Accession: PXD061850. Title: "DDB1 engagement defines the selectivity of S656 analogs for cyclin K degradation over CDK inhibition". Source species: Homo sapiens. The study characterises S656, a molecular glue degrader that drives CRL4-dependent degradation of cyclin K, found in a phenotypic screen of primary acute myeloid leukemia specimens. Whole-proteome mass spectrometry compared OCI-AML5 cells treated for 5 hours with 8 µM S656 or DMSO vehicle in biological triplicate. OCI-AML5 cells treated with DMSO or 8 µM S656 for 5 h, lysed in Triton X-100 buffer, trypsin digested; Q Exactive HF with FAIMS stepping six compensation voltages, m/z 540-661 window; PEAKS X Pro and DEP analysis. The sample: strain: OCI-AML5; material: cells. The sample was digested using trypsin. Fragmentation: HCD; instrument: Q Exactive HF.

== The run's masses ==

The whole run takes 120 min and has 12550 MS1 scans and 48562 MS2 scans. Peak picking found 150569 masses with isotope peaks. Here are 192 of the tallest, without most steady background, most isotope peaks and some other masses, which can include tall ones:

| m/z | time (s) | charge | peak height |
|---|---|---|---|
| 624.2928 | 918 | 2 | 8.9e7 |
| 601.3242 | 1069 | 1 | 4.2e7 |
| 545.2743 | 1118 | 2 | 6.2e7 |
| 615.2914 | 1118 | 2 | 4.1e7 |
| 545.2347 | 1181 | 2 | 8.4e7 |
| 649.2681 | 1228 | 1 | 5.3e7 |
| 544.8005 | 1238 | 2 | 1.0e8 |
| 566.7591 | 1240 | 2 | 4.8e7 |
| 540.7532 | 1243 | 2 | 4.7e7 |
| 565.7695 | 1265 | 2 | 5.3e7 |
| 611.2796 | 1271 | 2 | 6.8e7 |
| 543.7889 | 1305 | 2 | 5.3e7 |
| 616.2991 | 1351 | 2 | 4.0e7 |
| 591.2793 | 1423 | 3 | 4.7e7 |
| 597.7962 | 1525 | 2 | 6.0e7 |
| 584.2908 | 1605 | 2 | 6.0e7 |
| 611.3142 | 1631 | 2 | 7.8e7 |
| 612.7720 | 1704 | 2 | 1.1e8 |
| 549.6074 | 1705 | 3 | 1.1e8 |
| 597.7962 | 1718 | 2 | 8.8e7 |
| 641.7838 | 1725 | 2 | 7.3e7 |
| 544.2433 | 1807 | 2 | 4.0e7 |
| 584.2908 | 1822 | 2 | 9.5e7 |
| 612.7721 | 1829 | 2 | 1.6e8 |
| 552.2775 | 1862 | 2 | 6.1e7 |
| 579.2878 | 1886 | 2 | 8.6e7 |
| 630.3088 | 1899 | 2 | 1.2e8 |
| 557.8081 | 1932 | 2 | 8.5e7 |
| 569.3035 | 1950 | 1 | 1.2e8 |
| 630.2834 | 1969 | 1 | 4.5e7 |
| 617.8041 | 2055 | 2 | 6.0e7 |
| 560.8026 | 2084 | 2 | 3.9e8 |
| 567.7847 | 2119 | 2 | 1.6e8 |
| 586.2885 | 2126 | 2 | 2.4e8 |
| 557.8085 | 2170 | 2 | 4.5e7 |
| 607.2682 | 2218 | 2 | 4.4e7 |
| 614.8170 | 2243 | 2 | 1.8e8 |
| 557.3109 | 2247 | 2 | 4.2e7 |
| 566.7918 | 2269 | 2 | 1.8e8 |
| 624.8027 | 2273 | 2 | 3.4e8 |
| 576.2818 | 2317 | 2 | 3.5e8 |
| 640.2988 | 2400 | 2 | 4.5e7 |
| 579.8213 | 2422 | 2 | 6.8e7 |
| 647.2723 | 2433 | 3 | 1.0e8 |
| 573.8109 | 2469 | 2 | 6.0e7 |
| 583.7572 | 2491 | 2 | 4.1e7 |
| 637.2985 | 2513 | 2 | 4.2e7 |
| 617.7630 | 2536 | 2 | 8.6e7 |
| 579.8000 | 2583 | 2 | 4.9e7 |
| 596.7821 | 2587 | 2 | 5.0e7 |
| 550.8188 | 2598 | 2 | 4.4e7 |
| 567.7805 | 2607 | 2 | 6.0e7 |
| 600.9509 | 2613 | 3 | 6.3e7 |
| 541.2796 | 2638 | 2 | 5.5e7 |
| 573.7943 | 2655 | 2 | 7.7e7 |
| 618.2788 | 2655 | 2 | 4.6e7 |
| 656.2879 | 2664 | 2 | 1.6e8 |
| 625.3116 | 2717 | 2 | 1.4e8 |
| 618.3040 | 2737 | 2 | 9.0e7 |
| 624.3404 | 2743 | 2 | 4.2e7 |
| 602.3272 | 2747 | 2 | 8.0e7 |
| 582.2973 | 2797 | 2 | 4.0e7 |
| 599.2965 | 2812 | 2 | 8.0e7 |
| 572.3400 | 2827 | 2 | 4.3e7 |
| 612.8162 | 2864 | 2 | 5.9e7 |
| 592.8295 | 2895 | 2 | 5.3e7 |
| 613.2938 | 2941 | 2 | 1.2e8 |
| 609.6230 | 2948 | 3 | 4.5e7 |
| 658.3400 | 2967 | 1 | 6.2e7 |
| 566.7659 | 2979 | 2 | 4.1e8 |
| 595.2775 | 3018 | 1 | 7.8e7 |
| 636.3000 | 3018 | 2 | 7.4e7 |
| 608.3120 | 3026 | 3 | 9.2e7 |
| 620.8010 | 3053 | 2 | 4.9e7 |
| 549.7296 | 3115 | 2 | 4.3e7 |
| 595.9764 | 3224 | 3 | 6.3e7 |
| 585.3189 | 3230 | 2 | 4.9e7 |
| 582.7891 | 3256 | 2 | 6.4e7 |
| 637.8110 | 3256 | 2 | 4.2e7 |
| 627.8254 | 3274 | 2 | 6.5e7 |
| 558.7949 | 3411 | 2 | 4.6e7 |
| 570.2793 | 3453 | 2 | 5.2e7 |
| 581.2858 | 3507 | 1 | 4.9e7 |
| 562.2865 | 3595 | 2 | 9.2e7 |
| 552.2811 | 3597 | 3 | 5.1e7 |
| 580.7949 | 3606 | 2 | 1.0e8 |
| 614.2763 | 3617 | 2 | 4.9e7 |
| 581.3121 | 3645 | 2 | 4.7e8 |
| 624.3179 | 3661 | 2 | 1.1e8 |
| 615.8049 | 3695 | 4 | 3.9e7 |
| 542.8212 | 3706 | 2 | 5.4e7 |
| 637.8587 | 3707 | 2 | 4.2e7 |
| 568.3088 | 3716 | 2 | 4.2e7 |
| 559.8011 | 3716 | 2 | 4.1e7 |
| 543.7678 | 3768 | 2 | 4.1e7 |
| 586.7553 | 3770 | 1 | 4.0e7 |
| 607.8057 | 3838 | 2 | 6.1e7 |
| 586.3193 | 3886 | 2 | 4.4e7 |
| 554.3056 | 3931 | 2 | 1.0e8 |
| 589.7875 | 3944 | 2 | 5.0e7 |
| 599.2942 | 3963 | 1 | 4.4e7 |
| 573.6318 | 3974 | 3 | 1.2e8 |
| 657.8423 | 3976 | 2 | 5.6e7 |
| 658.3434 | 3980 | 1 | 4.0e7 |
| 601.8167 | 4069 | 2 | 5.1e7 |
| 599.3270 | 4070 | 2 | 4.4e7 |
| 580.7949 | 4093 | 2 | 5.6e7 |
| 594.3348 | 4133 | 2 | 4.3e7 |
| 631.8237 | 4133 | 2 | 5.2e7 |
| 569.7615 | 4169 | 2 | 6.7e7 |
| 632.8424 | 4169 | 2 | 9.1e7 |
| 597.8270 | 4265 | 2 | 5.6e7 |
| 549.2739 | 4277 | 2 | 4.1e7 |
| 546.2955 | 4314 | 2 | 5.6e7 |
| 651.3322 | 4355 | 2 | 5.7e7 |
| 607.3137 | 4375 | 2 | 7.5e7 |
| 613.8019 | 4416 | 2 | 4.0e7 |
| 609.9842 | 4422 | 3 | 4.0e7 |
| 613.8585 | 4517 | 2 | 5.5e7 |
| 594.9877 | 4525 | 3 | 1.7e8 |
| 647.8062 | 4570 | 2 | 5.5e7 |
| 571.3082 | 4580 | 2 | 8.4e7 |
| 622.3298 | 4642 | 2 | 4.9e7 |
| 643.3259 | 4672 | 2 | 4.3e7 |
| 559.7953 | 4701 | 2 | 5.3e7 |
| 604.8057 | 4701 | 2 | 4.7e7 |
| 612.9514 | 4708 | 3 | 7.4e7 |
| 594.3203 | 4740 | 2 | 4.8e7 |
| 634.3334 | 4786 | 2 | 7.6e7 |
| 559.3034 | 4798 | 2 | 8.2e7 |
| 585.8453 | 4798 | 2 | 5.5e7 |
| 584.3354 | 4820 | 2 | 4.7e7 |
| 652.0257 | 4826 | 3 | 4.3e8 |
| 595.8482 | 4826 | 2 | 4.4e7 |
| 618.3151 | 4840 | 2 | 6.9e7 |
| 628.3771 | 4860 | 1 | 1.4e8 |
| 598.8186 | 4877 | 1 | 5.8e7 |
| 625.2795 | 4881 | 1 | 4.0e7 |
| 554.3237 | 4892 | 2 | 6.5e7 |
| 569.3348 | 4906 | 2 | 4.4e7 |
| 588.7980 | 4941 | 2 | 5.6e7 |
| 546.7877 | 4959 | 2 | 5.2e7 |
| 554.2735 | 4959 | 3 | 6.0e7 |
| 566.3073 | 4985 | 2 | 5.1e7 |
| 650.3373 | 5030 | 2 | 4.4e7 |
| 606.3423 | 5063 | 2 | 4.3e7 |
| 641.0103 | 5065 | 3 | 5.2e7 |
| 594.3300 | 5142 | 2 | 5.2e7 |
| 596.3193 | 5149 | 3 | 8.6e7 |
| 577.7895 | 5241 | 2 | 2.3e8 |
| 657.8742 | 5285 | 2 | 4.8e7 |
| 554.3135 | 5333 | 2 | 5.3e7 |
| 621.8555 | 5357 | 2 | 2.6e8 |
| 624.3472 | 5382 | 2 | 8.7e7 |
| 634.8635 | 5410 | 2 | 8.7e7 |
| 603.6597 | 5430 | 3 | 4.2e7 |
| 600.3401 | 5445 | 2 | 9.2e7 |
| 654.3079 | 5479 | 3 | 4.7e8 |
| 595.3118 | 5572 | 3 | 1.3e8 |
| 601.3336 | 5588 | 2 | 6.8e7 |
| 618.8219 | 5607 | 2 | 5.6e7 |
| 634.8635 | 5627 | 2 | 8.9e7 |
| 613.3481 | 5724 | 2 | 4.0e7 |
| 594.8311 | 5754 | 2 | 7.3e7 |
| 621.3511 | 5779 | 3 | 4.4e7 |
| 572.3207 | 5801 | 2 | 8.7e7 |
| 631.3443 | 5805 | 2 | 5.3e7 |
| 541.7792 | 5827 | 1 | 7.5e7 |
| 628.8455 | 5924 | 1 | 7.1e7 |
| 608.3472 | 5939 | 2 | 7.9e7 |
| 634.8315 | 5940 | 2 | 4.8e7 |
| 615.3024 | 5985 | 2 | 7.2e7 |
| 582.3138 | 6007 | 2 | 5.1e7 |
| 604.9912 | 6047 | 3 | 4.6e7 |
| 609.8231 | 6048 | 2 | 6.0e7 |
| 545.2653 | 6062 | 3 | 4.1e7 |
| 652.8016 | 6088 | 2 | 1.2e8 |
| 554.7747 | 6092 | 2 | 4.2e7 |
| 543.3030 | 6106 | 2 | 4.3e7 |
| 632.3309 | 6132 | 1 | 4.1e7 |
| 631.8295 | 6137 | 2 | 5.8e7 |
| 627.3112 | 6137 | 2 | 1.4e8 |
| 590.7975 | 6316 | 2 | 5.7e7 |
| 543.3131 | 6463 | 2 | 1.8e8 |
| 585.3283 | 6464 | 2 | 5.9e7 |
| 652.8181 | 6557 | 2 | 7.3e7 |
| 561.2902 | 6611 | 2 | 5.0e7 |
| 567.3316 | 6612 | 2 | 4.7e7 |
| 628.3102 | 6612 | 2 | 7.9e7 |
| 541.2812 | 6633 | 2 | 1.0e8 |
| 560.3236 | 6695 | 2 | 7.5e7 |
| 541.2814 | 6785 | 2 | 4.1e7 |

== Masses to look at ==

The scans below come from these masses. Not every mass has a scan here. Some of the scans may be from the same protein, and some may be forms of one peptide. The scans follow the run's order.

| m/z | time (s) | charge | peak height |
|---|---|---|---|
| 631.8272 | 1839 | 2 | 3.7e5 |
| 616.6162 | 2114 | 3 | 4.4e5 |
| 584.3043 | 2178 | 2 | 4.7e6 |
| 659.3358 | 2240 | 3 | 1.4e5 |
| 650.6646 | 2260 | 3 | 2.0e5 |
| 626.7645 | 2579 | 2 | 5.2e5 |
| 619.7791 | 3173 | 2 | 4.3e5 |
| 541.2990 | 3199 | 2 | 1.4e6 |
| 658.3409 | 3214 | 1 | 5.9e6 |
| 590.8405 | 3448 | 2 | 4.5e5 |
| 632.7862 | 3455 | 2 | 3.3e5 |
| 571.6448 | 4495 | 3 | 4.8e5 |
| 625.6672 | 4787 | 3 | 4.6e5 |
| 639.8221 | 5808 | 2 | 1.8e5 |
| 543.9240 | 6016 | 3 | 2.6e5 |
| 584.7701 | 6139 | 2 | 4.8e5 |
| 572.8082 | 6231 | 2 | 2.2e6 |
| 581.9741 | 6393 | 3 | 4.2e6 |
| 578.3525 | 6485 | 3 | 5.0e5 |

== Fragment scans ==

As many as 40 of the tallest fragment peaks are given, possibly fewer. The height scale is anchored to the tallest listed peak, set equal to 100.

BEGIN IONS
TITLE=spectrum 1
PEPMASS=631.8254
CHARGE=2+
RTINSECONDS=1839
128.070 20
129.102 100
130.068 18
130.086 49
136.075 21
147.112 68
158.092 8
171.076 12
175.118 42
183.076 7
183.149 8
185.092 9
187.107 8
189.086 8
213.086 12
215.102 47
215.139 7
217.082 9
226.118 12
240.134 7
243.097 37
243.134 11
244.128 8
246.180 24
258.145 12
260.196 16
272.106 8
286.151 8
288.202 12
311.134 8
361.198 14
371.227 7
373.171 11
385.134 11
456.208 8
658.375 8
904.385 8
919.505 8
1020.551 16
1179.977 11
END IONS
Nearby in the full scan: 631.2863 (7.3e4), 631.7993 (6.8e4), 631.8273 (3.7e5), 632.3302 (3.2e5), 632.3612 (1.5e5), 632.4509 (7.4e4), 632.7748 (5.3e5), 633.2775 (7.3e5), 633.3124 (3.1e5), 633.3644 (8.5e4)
Candidates, best first:
* (+26.02)-SETDKETSLVK 80%
* another sequence or form 20%
Source protein: Centrosomal protein of 170 kDa (CEP170, Q5SW79), if the peptide is right
Marked peaks: 129.102 -> y1-H2O, 130.086 -> y1-NH3, 147.112 -> y1, 215.102 -> a2, 243.097 -> b2, 246.180 -> y2, 373.171 -> int. DKE, 658.375 -> y6-H2O, 904.385 -> b8, 919.505 -> y8, 1020.551 -> y9

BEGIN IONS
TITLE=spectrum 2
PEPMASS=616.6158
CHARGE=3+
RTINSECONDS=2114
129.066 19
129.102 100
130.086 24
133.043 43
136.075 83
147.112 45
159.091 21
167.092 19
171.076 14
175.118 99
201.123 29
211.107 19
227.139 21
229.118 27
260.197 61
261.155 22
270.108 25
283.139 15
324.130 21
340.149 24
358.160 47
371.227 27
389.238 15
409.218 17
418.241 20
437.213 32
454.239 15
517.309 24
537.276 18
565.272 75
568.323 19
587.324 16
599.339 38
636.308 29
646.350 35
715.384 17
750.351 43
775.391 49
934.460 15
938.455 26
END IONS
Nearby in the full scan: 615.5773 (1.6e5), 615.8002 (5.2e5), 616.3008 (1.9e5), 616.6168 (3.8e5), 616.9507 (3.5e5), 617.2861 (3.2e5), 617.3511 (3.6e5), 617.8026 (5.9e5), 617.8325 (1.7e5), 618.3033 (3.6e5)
Candidates, best first:
* (+57.02)-HELQANC(+57.02)YEEVKDR 50%
* H(+57.02)ELQANC(+57.02)YEEVKDR 25%
* another sequence or form 25%
These differ only in where the modification sits.
Source protein: Cofilin-1 (CFL1, P23528), if the peptide is right
Marked peaks (best match): 133.043 -> immonium C(cam), 136.075 -> immonium Y, 167.092 -> a1, 175.118 -> y1, 201.123 -> int. EV-CO, 211.107 -> int. EV-H2O, 229.118 -> int. EV, 283.139 -> b4^2, 324.130 -> b2, 340.149 -> int. EEV-H2O, 358.160 -> int. EEV, 409.218 -> a3, 418.241 -> y3, 437.213 -> b3, 517.309 -> y4, 537.276 -> a4, 565.272 -> b4, 636.308 -> b5, 646.350 -> y5, 750.351 -> b6, 775.391 -> y6, 938.455 -> y7

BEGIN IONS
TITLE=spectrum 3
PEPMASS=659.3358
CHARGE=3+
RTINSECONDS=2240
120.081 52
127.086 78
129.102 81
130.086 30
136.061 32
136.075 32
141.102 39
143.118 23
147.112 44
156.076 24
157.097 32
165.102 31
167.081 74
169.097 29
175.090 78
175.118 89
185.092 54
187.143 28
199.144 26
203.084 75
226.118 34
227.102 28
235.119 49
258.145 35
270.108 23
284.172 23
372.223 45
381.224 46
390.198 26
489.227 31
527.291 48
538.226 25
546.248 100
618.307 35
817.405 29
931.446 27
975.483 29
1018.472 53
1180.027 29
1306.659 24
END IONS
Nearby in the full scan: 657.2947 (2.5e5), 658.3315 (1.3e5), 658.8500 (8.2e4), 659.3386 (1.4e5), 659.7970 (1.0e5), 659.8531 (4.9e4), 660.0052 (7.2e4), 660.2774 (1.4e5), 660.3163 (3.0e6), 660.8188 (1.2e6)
Candidates, best first:
* (+26.02)-ASVASEVSTTSSTSKPPTGR 35%
* another sequence or form 65%
Source protein: Centrosomal protein of 170 kDa (CEP170, Q5SW79), if the peptide is right
Marked peaks: 157.097 -> a2, 167.081 -> b2-H2O, 175.118 -> y1, 185.092 -> b2, 258.145 -> int. SVA, 527.291 -> y5, 931.446 -> y19-NH3^2, 1306.659 -> y13

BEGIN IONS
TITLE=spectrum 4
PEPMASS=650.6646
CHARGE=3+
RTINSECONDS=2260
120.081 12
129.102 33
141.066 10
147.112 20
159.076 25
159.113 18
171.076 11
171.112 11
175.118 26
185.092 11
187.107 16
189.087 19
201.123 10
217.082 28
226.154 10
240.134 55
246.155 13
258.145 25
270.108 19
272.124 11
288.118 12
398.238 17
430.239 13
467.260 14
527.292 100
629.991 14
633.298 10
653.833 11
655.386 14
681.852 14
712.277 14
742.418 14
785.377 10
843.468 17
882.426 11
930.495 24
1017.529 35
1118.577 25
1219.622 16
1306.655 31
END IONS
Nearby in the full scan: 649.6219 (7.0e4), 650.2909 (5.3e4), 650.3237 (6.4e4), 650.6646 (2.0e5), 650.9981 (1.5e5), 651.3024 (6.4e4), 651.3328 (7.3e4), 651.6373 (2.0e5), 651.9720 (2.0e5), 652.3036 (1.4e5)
Candidates, best first:
* ASVASEVSTTSSTSKPPTGR 99%
Source protein: Centrosomal protein of 170 kDa (CEP170, Q5SW79)
Marked peaks: 141.066 -> b2-H2O, 159.076 -> b2, 159.113 -> int. SV-CO, 171.076 -> int. ST-H2O, 171.112 -> int. VA, 175.118 -> y1, 187.107 -> int. SV, 189.087 -> int. ST, 217.082 -> int. SE, 226.154 -> int. KP, 240.134 -> b3-H2O, 258.145 -> b3, 270.108 -> int. ASE-H2O, 288.118 -> int. ASE, 430.239 -> y4, 527.292 -> y5, 653.833 -> y13^2, 655.386 -> y6, 742.418 -> y7, 843.468 -> y8, 930.495 -> y9, 1017.529 -> y10, 1118.577 -> y11, 1219.622 -> y12, 1306.655 -> y13

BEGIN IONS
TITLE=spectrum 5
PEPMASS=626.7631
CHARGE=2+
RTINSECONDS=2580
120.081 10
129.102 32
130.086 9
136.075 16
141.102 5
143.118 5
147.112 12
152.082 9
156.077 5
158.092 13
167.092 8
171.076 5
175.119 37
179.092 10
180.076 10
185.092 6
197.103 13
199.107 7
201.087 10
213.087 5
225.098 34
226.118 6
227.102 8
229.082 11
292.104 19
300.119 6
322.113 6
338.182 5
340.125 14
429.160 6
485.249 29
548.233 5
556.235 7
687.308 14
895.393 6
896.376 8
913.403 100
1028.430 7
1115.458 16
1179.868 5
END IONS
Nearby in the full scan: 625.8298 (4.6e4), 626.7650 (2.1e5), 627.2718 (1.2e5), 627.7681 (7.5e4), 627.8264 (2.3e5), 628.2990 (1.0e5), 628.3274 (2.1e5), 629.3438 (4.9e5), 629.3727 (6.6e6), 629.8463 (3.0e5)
Candidates, best first:
* HSDPESDFYR 99%
Source protein: STAGA complex 65 subunit gamma (SUPT7L, O94864)
Marked peaks: 120.081 -> immonium F, 136.075 -> immonium Y, 158.092 -> y1-NH3, 175.119 -> y1, 185.092 -> int. DP-CO, 197.103 -> a2, 199.107 -> int. PE-CO, 213.087 -> int. DP, 225.098 -> b2, 227.102 -> int. PE, 300.119 -> int. SDP, 322.113 -> b3-H2O, 338.182 -> y2, 340.125 -> b3, 429.160 -> int. SDPE, 485.249 -> y3, 687.308 -> y5, 895.393 -> y7-H2O, 896.376 -> y7-NH3, 913.403 -> y7, 1028.430 -> y8, 1115.458 -> y9

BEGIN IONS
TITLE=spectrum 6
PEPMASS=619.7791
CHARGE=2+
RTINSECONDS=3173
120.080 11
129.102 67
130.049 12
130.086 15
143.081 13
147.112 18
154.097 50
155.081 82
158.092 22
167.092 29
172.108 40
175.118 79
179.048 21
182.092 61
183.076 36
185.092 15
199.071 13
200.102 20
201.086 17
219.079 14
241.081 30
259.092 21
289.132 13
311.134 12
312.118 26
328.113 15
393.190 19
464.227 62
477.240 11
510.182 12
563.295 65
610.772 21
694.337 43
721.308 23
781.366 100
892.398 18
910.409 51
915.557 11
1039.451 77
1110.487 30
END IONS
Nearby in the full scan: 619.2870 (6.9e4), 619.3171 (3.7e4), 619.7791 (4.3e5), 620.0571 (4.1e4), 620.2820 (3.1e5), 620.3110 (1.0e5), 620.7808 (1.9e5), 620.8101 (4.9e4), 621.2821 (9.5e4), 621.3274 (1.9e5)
Candidates, best first:
* QAEESMVASMR 99%
Source protein: ADP-ribosylation factor GTPase-activating protein 2 (ARFGAP2, Q8N6H7)
Marked peaks: 158.092 -> y1-NH3, 172.108 -> a2, 175.118 -> y1, 182.092 -> b2-H2O, 183.076 -> b2-NH3, 200.102 -> b2, 201.086 -> int. AE, 219.079 -> int. SM, 241.081 -> int. EE-H2O, 259.092 -> int. EE, 289.132 -> y2-NH3, 311.134 -> b3-H2O, 312.118 -> b3-NH3, 393.190 -> y3, 464.227 -> y4, 563.295 -> y5, 610.772 -> p-H2O^2, 694.337 -> y6, 781.366 -> y7, 892.398 -> y8-H2O, 910.409 -> y8, 1039.451 -> y9, 1110.487 -> y10

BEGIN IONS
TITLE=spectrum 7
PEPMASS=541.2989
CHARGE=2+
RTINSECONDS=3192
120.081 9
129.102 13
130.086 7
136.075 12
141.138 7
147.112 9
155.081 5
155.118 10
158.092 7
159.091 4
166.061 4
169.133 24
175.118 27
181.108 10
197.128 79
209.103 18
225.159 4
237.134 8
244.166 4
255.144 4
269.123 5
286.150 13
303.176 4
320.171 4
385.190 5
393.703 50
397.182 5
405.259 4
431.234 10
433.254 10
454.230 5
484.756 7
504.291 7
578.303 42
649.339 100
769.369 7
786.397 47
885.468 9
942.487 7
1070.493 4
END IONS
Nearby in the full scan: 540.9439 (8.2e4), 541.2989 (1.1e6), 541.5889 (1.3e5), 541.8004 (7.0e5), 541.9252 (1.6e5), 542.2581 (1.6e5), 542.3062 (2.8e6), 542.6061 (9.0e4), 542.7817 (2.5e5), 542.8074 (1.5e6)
Candidates, best first:
* (+26.02)-IGVHAFQQR 90%
Source protein: Ubiquitin-like protein ISG15 (ISG15, P05161)
Marked peaks: 120.081 -> immonium F, 158.092 -> y1-NH3, 169.133 -> a2, 175.118 -> y1, 181.108 -> int. HA-CO, 197.128 -> b2, 209.103 -> int. HA, 237.134 -> int. VH, 286.150 -> y2-NH3, 303.176 -> y2, 385.190 -> y6-NH3^2, 393.703 -> y6^2, 405.259 -> a4, 431.234 -> y3, 433.254 -> b4, 504.291 -> b5, 578.303 -> y4, 649.339 -> y5, 769.369 -> y6-NH3, 786.397 -> y6, 885.468 -> y7, 942.487 -> y8

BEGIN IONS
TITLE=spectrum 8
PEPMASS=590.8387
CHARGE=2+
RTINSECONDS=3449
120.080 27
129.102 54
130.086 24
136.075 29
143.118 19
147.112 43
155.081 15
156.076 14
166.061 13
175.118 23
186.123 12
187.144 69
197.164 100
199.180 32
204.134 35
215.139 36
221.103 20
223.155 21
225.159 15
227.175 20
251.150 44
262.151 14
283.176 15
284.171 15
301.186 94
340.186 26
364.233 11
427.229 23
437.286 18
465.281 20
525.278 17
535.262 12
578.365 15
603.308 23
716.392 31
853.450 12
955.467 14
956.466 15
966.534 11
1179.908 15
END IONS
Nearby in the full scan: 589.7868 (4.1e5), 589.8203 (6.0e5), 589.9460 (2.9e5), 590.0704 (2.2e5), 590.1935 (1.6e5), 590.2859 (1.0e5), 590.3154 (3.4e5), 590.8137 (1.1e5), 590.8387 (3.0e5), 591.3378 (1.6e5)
Candidates, best first:
* TLLHLGSSAPGK 99%
Source protein: Centrosomal protein of 170 kDa (CEP170, Q5SW79)
Marked peaks: 129.102 -> y1-H2O, 130.086 -> y1-NH3, 147.112 -> y1, 155.081 -> int. PG, 186.123 -> y2-H2O, 187.144 -> a2, 199.180 -> int. LL-CO, 204.134 -> y2, 215.139 -> b2, 223.155 -> int. LH-CO, 227.175 -> int. LL, 251.150 -> int. LH, 283.176 -> y3-H2O, 301.186 -> y3, 364.233 -> int. LLH, 427.229 -> y9^2, 437.286 -> a4, 465.281 -> b4, 578.365 -> b5, 603.308 -> y7, 716.392 -> y8, 853.450 -> y9, 966.534 -> y10

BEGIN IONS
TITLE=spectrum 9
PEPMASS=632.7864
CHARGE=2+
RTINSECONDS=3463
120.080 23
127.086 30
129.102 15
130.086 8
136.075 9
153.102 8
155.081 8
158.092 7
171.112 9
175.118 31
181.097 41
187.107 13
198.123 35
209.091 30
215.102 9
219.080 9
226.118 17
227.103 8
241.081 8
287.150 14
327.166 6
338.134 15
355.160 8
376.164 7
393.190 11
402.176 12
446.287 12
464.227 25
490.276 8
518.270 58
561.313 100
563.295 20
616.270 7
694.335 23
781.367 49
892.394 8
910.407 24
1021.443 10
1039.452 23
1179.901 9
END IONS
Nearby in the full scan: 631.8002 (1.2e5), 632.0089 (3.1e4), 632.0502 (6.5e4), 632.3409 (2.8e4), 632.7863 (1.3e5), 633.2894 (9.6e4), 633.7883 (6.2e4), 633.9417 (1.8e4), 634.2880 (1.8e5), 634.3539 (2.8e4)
Against scan 6, this peptide measures about 26.01 Da heavier. Shared peaks include that scan's y1, y3, y4, y5, y6, y7, y8 and y9. Shifted by that mass: scan 6's b2 to 226.118.
Candidates, best first:
* (+26.02)-QAEESMVASMR 85%
* another sequence or form 15%
Source protein: ADP-ribosylation factor GTPase-activating protein 2 (ARFGAP2, Q8N6H7)
Marked peaks: 127.086 -> a1, 155.081 -> b1, 158.092 -> y1-NH3, 171.112 -> int. VA, 175.118 -> y1, 198.123 -> a2, 209.091 -> b2-NH3, 219.080 -> int. SM, 226.118 -> b2, 327.166 -> a3, 338.134 -> b3-NH3, 355.160 -> b3, 376.164 -> y3-NH3, 393.190 -> y3, 464.227 -> y4, 563.295 -> y5, 694.335 -> y6, 781.367 -> y7, 892.394 -> y8-H2O, 910.407 -> y8, 1021.443 -> y9-H2O, 1039.452 -> y9

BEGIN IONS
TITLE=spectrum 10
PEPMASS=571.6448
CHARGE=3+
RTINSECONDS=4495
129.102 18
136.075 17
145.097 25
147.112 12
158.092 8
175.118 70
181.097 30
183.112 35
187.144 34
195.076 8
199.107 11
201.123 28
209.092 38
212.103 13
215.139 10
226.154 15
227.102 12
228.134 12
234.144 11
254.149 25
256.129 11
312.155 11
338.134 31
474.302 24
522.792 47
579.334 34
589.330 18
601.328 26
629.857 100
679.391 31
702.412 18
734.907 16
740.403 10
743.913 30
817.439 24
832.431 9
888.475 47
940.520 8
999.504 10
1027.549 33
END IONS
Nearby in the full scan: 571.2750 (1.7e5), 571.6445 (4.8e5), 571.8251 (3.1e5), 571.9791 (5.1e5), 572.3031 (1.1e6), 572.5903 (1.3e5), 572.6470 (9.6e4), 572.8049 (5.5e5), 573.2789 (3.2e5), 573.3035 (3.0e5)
Candidates, best first:
* EPEVTISSIRPISER 99%
Source protein: ADP-ribosylation factor GTPase-activating protein 2 (ARFGAP2, Q8N6H7)
Marked peaks: 158.092 -> y1-NH3, 175.118 -> y1, 183.112 -> int. VT-H2O, 187.144 -> int. TI-CO, 199.107 -> a2, 201.123 -> int. VT, 209.092 -> b2-H2O, 215.139 -> int. TI, 227.102 -> b2, 338.134 -> b3-H2O, 522.792 -> y9^2, 579.334 -> y10^2, 601.328 -> y5, 629.857 -> y11^2, 679.391 -> y12^2, 734.907 -> y13-H2O^2, 740.403 -> y6-NH3, 743.913 -> y13^2, 940.520 -> y8-NH3, 1027.549 -> y9-NH3

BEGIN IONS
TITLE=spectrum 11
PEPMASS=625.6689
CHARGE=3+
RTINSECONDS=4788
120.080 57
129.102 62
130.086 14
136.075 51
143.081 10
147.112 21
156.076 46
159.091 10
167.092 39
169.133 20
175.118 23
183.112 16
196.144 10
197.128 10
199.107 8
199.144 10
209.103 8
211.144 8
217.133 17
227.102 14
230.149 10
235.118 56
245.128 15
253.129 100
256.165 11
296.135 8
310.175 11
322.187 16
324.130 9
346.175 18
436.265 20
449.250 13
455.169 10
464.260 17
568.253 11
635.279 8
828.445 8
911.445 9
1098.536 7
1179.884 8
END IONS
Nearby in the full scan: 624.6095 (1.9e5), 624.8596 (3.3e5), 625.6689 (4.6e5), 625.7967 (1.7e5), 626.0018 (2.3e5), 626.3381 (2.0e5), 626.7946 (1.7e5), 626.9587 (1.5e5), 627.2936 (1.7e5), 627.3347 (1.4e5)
Candidates, best first:
* AALAHPFFQDVTKPVPH 90%
Source protein: Cyclin-dependent kinase 2 (CDK2, P24941)
Marked peaks: 120.080 -> immonium F, 143.081 -> b2, 156.076 -> y1, 235.118 -> y2-H2O, 253.129 -> y2, 256.165 -> b3, 322.187 -> int. LAH, 436.265 -> a5, 449.250 -> y4, 464.260 -> b5, 635.279 -> int. PFFQD, 1098.536 -> b10

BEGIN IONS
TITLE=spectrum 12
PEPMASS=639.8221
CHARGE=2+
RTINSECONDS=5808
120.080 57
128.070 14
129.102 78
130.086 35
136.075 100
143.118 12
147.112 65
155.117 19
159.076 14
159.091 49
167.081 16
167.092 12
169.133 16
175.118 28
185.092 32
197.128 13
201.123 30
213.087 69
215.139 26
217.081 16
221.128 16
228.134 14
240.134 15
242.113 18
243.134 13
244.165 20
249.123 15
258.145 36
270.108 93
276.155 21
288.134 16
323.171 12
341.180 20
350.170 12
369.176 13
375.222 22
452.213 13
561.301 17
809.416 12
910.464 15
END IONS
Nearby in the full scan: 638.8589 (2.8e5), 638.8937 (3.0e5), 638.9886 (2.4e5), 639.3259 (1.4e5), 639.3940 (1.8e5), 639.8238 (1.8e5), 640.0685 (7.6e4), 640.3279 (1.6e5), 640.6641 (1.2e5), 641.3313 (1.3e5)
Candidates, best first:
* (+26.02)-EGGVTFTWVEK 90%
Source protein: Signal transducer and activator of transcription 3 (STAT3, P40763)
Marked peaks: 120.080 -> immonium F, 128.070 -> a1, 129.102 -> y1-H2O, 130.086 -> y1-NH3, 147.112 -> y1, 159.091 -> immonium W, 185.092 -> a2, 201.123 -> int. VT, 213.087 -> b2, 221.128 -> int. TF-CO, 242.113 -> a3, 249.123 -> int. TF, 258.145 -> y2-H2O, 270.108 -> b3, 276.155 -> y2, 288.134 -> int. TW, 341.180 -> a4, 350.170 -> int. TFT, 369.176 -> b4, 375.222 -> y3, 452.213 -> b5-H2O, 561.301 -> y4, 809.416 -> y6, 910.464 -> y7

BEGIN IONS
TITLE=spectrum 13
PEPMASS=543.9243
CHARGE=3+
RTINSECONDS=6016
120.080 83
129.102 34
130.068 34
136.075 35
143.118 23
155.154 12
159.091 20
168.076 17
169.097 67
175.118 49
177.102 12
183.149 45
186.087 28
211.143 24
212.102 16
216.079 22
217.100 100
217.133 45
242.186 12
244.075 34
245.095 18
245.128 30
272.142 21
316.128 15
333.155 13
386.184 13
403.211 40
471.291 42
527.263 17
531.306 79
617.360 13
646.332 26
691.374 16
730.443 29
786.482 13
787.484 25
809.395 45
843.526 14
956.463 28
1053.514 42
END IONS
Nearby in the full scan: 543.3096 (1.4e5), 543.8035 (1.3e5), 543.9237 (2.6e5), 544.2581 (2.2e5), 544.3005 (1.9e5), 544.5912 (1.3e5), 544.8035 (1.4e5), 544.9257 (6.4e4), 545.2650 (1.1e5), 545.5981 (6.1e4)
Candidates, best first:
* (+26.02)-SMQGFPFYDKPMR 85%
* another sequence or form 15%
Source protein: U1 small nuclear ribonucleoprotein A (SNRPA, P09012)
Marked peaks: 120.080 -> immonium F, 136.075 -> immonium Y, 175.118 -> y1, 186.087 -> int. QG, 217.100 -> a2, 217.133 -> int. FP-CO, 245.095 -> b2, 245.128 -> int. FP, 333.155 -> int. QGF, 386.184 -> y3-NH3, 403.211 -> y3, 527.263 -> y8^2, 531.306 -> y4, 646.332 -> y5, 809.395 -> y6, 956.463 -> y7, 1053.514 -> y8

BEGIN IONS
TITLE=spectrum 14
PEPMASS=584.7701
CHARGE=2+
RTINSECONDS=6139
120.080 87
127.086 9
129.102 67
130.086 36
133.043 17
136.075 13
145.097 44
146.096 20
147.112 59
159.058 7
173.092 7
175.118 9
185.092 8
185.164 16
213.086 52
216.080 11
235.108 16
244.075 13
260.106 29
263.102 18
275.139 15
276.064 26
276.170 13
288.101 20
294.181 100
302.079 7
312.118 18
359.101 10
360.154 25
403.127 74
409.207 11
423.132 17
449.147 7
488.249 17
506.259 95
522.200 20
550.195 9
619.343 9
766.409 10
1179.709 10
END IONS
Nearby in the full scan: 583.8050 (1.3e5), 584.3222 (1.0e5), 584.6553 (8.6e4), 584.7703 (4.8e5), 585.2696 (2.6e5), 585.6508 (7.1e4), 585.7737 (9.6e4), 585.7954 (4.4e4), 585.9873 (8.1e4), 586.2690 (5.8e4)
Candidates, best first:
* (+26.02)-TC(+57.02)DFLPDFK 90%
Source protein: Serpin B8 (SERPINB8, P50452)
Marked peaks: 120.080 -> immonium F, 129.102 -> y1-H2O, 130.086 -> y1-NH3, 133.043 -> immonium C(cam), 147.112 -> y1, 185.092 -> int. PD-CO, 213.086 -> int. PD, 235.108 -> int. DF-CO, 260.106 -> a2, 263.102 -> int. DF, 276.064 -> int. C(+57.02)D, 276.170 -> y2-H2O, 288.101 -> b2, 294.181 -> y2, 360.154 -> int. PDF, 403.127 -> b3, 409.207 -> y3, 423.132 -> int. C(+57.02)DF, 488.249 -> y4-H2O, 506.259 -> y4, 522.200 -> a4, 550.195 -> b4, 619.343 -> y5, 766.409 -> y6

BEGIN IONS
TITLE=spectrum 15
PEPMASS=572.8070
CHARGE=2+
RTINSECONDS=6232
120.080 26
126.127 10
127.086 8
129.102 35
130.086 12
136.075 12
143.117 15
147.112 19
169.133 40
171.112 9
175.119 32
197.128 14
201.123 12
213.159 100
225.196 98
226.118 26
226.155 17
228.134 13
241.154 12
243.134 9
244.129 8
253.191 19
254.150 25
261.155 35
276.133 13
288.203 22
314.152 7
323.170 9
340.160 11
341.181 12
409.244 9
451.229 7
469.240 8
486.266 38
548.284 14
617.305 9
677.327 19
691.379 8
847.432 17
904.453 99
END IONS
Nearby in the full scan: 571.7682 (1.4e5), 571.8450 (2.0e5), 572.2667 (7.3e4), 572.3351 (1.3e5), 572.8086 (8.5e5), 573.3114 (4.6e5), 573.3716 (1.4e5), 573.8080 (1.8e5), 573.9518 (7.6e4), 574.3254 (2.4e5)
Candidates, best first:
* (+26.02)-TLGGLEMELR 80%
* another sequence or form 20%
Source protein: Hypoxia up-regulated protein 1 (HYOU1, Q9Y4L1), if the peptide is right
Marked peaks: 175.119 -> y1, 213.159 -> a2, 228.134 -> int. LGG, 241.154 -> b2, 288.203 -> y2, 548.284 -> y4, 677.327 -> y5, 847.432 -> y7, 904.453 -> y8

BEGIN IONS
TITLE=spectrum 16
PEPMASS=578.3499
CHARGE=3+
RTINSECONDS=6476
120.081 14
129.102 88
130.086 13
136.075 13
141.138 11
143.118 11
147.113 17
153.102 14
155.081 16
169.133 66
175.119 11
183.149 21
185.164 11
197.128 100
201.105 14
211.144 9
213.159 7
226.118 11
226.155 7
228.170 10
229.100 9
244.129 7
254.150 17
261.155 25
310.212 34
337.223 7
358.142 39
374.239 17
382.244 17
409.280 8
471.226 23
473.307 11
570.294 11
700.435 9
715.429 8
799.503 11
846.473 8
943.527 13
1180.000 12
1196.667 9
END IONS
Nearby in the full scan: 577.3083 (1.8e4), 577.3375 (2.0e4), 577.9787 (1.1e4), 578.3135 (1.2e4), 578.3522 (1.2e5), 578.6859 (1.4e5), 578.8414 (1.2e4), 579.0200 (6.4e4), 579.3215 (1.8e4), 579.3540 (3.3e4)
Candidates, best first:
* (+26.02)-VAIVKPGVPMEIVLNK 90%
Source protein: Hypoxia up-regulated protein 1 (HYOU1, Q9Y4L1)
Marked peaks: 129.102 -> y1-H2O, 130.086 -> y1-NH3, 147.113 -> y1, 155.081 -> int. PG, 169.133 -> a2, 185.164 -> int. IV-CO, 197.128 -> b2, 201.105 -> int. PM-CO, 213.159 -> int. IV, 226.155 -> int. KP, 228.170 -> int. VK, 229.100 -> int. PM, 244.129 -> y2-NH3, 254.150 -> int. PGV, 261.155 -> y2, 310.212 -> b3, 337.223 -> b7-H2O^2, 358.142 -> int. PME, 374.239 -> y3, 382.244 -> int. VKPG, 409.280 -> b4, 471.226 -> int. PMEI, 473.307 -> y4, 570.294 -> int. PMEIV, 715.429 -> y6, 846.473 -> y7, 943.527 -> y8, 1196.667 -> y11

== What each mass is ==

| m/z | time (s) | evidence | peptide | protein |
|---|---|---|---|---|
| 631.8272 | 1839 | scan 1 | (+26.02)-SETDKETSLVK (uncertain) | CEP170, if the peptide is right |
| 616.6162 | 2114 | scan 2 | (+57.02)-HELQANC(+57.02)YEEVKDR (only a guess) | CFL1, if the peptide is right |
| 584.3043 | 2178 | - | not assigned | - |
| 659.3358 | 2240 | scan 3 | (+26.02)-ASVASEVSTTSSTSKPPTGR (only a guess) | CEP170, if the peptide is right |
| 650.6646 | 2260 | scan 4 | ASVASEVSTTSSTSKPPTGR | CEP170 |
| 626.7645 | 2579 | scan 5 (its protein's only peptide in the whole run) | HSDPESDFYR | SUPT7L (rests on one peptide) |
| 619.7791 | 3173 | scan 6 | QAEESMVASMR | ARFGAP2 |
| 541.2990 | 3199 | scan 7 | (+26.02)-IGVHAFQQR | ISG15 |
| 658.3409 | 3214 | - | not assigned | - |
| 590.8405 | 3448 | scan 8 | TLLHLGSSAPGK | CEP170 |
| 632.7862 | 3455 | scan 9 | (+26.02)-QAEESMVASMR | ARFGAP2 |
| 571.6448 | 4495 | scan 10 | EPEVTISSIRPISER | ARFGAP2 |
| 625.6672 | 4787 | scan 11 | AALAHPFFQDVTKPVPH | CDK2 |
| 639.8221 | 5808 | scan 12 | (+26.02)-EGGVTFTWVEK | STAT3 |
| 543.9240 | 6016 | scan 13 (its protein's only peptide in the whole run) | (+26.02)-SMQGFPFYDKPMR | SNRPA (rests on one peptide) |
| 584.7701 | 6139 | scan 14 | (+26.02)-TC(+57.02)DFLPDFK | SERPINB8 |
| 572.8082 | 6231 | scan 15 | (+26.02)-TLGGLEMELR (uncertain) | HYOU1, if the peptide is right |
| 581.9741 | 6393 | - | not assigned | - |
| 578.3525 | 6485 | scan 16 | (+26.02)-VAIVKPGVPMEIVLNK | HYOU1 |

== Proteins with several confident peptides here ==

- Scans 4 and 8: 2 peptides of Centrosomal protein of 170 kDa (CEP170, Q5SW79). These scans cover residues 718-729 and 1122-1141 of its 1584 residues. Scans 1 and 3 may belong here too.
- Scans 6, 9 and 10: 2 peptides of ADP-ribosylation factor GTPase-activating protein 2 (ARFGAP2, Q8N6H7). These scans cover residues 265-275 and 388-402 of its 521 residues.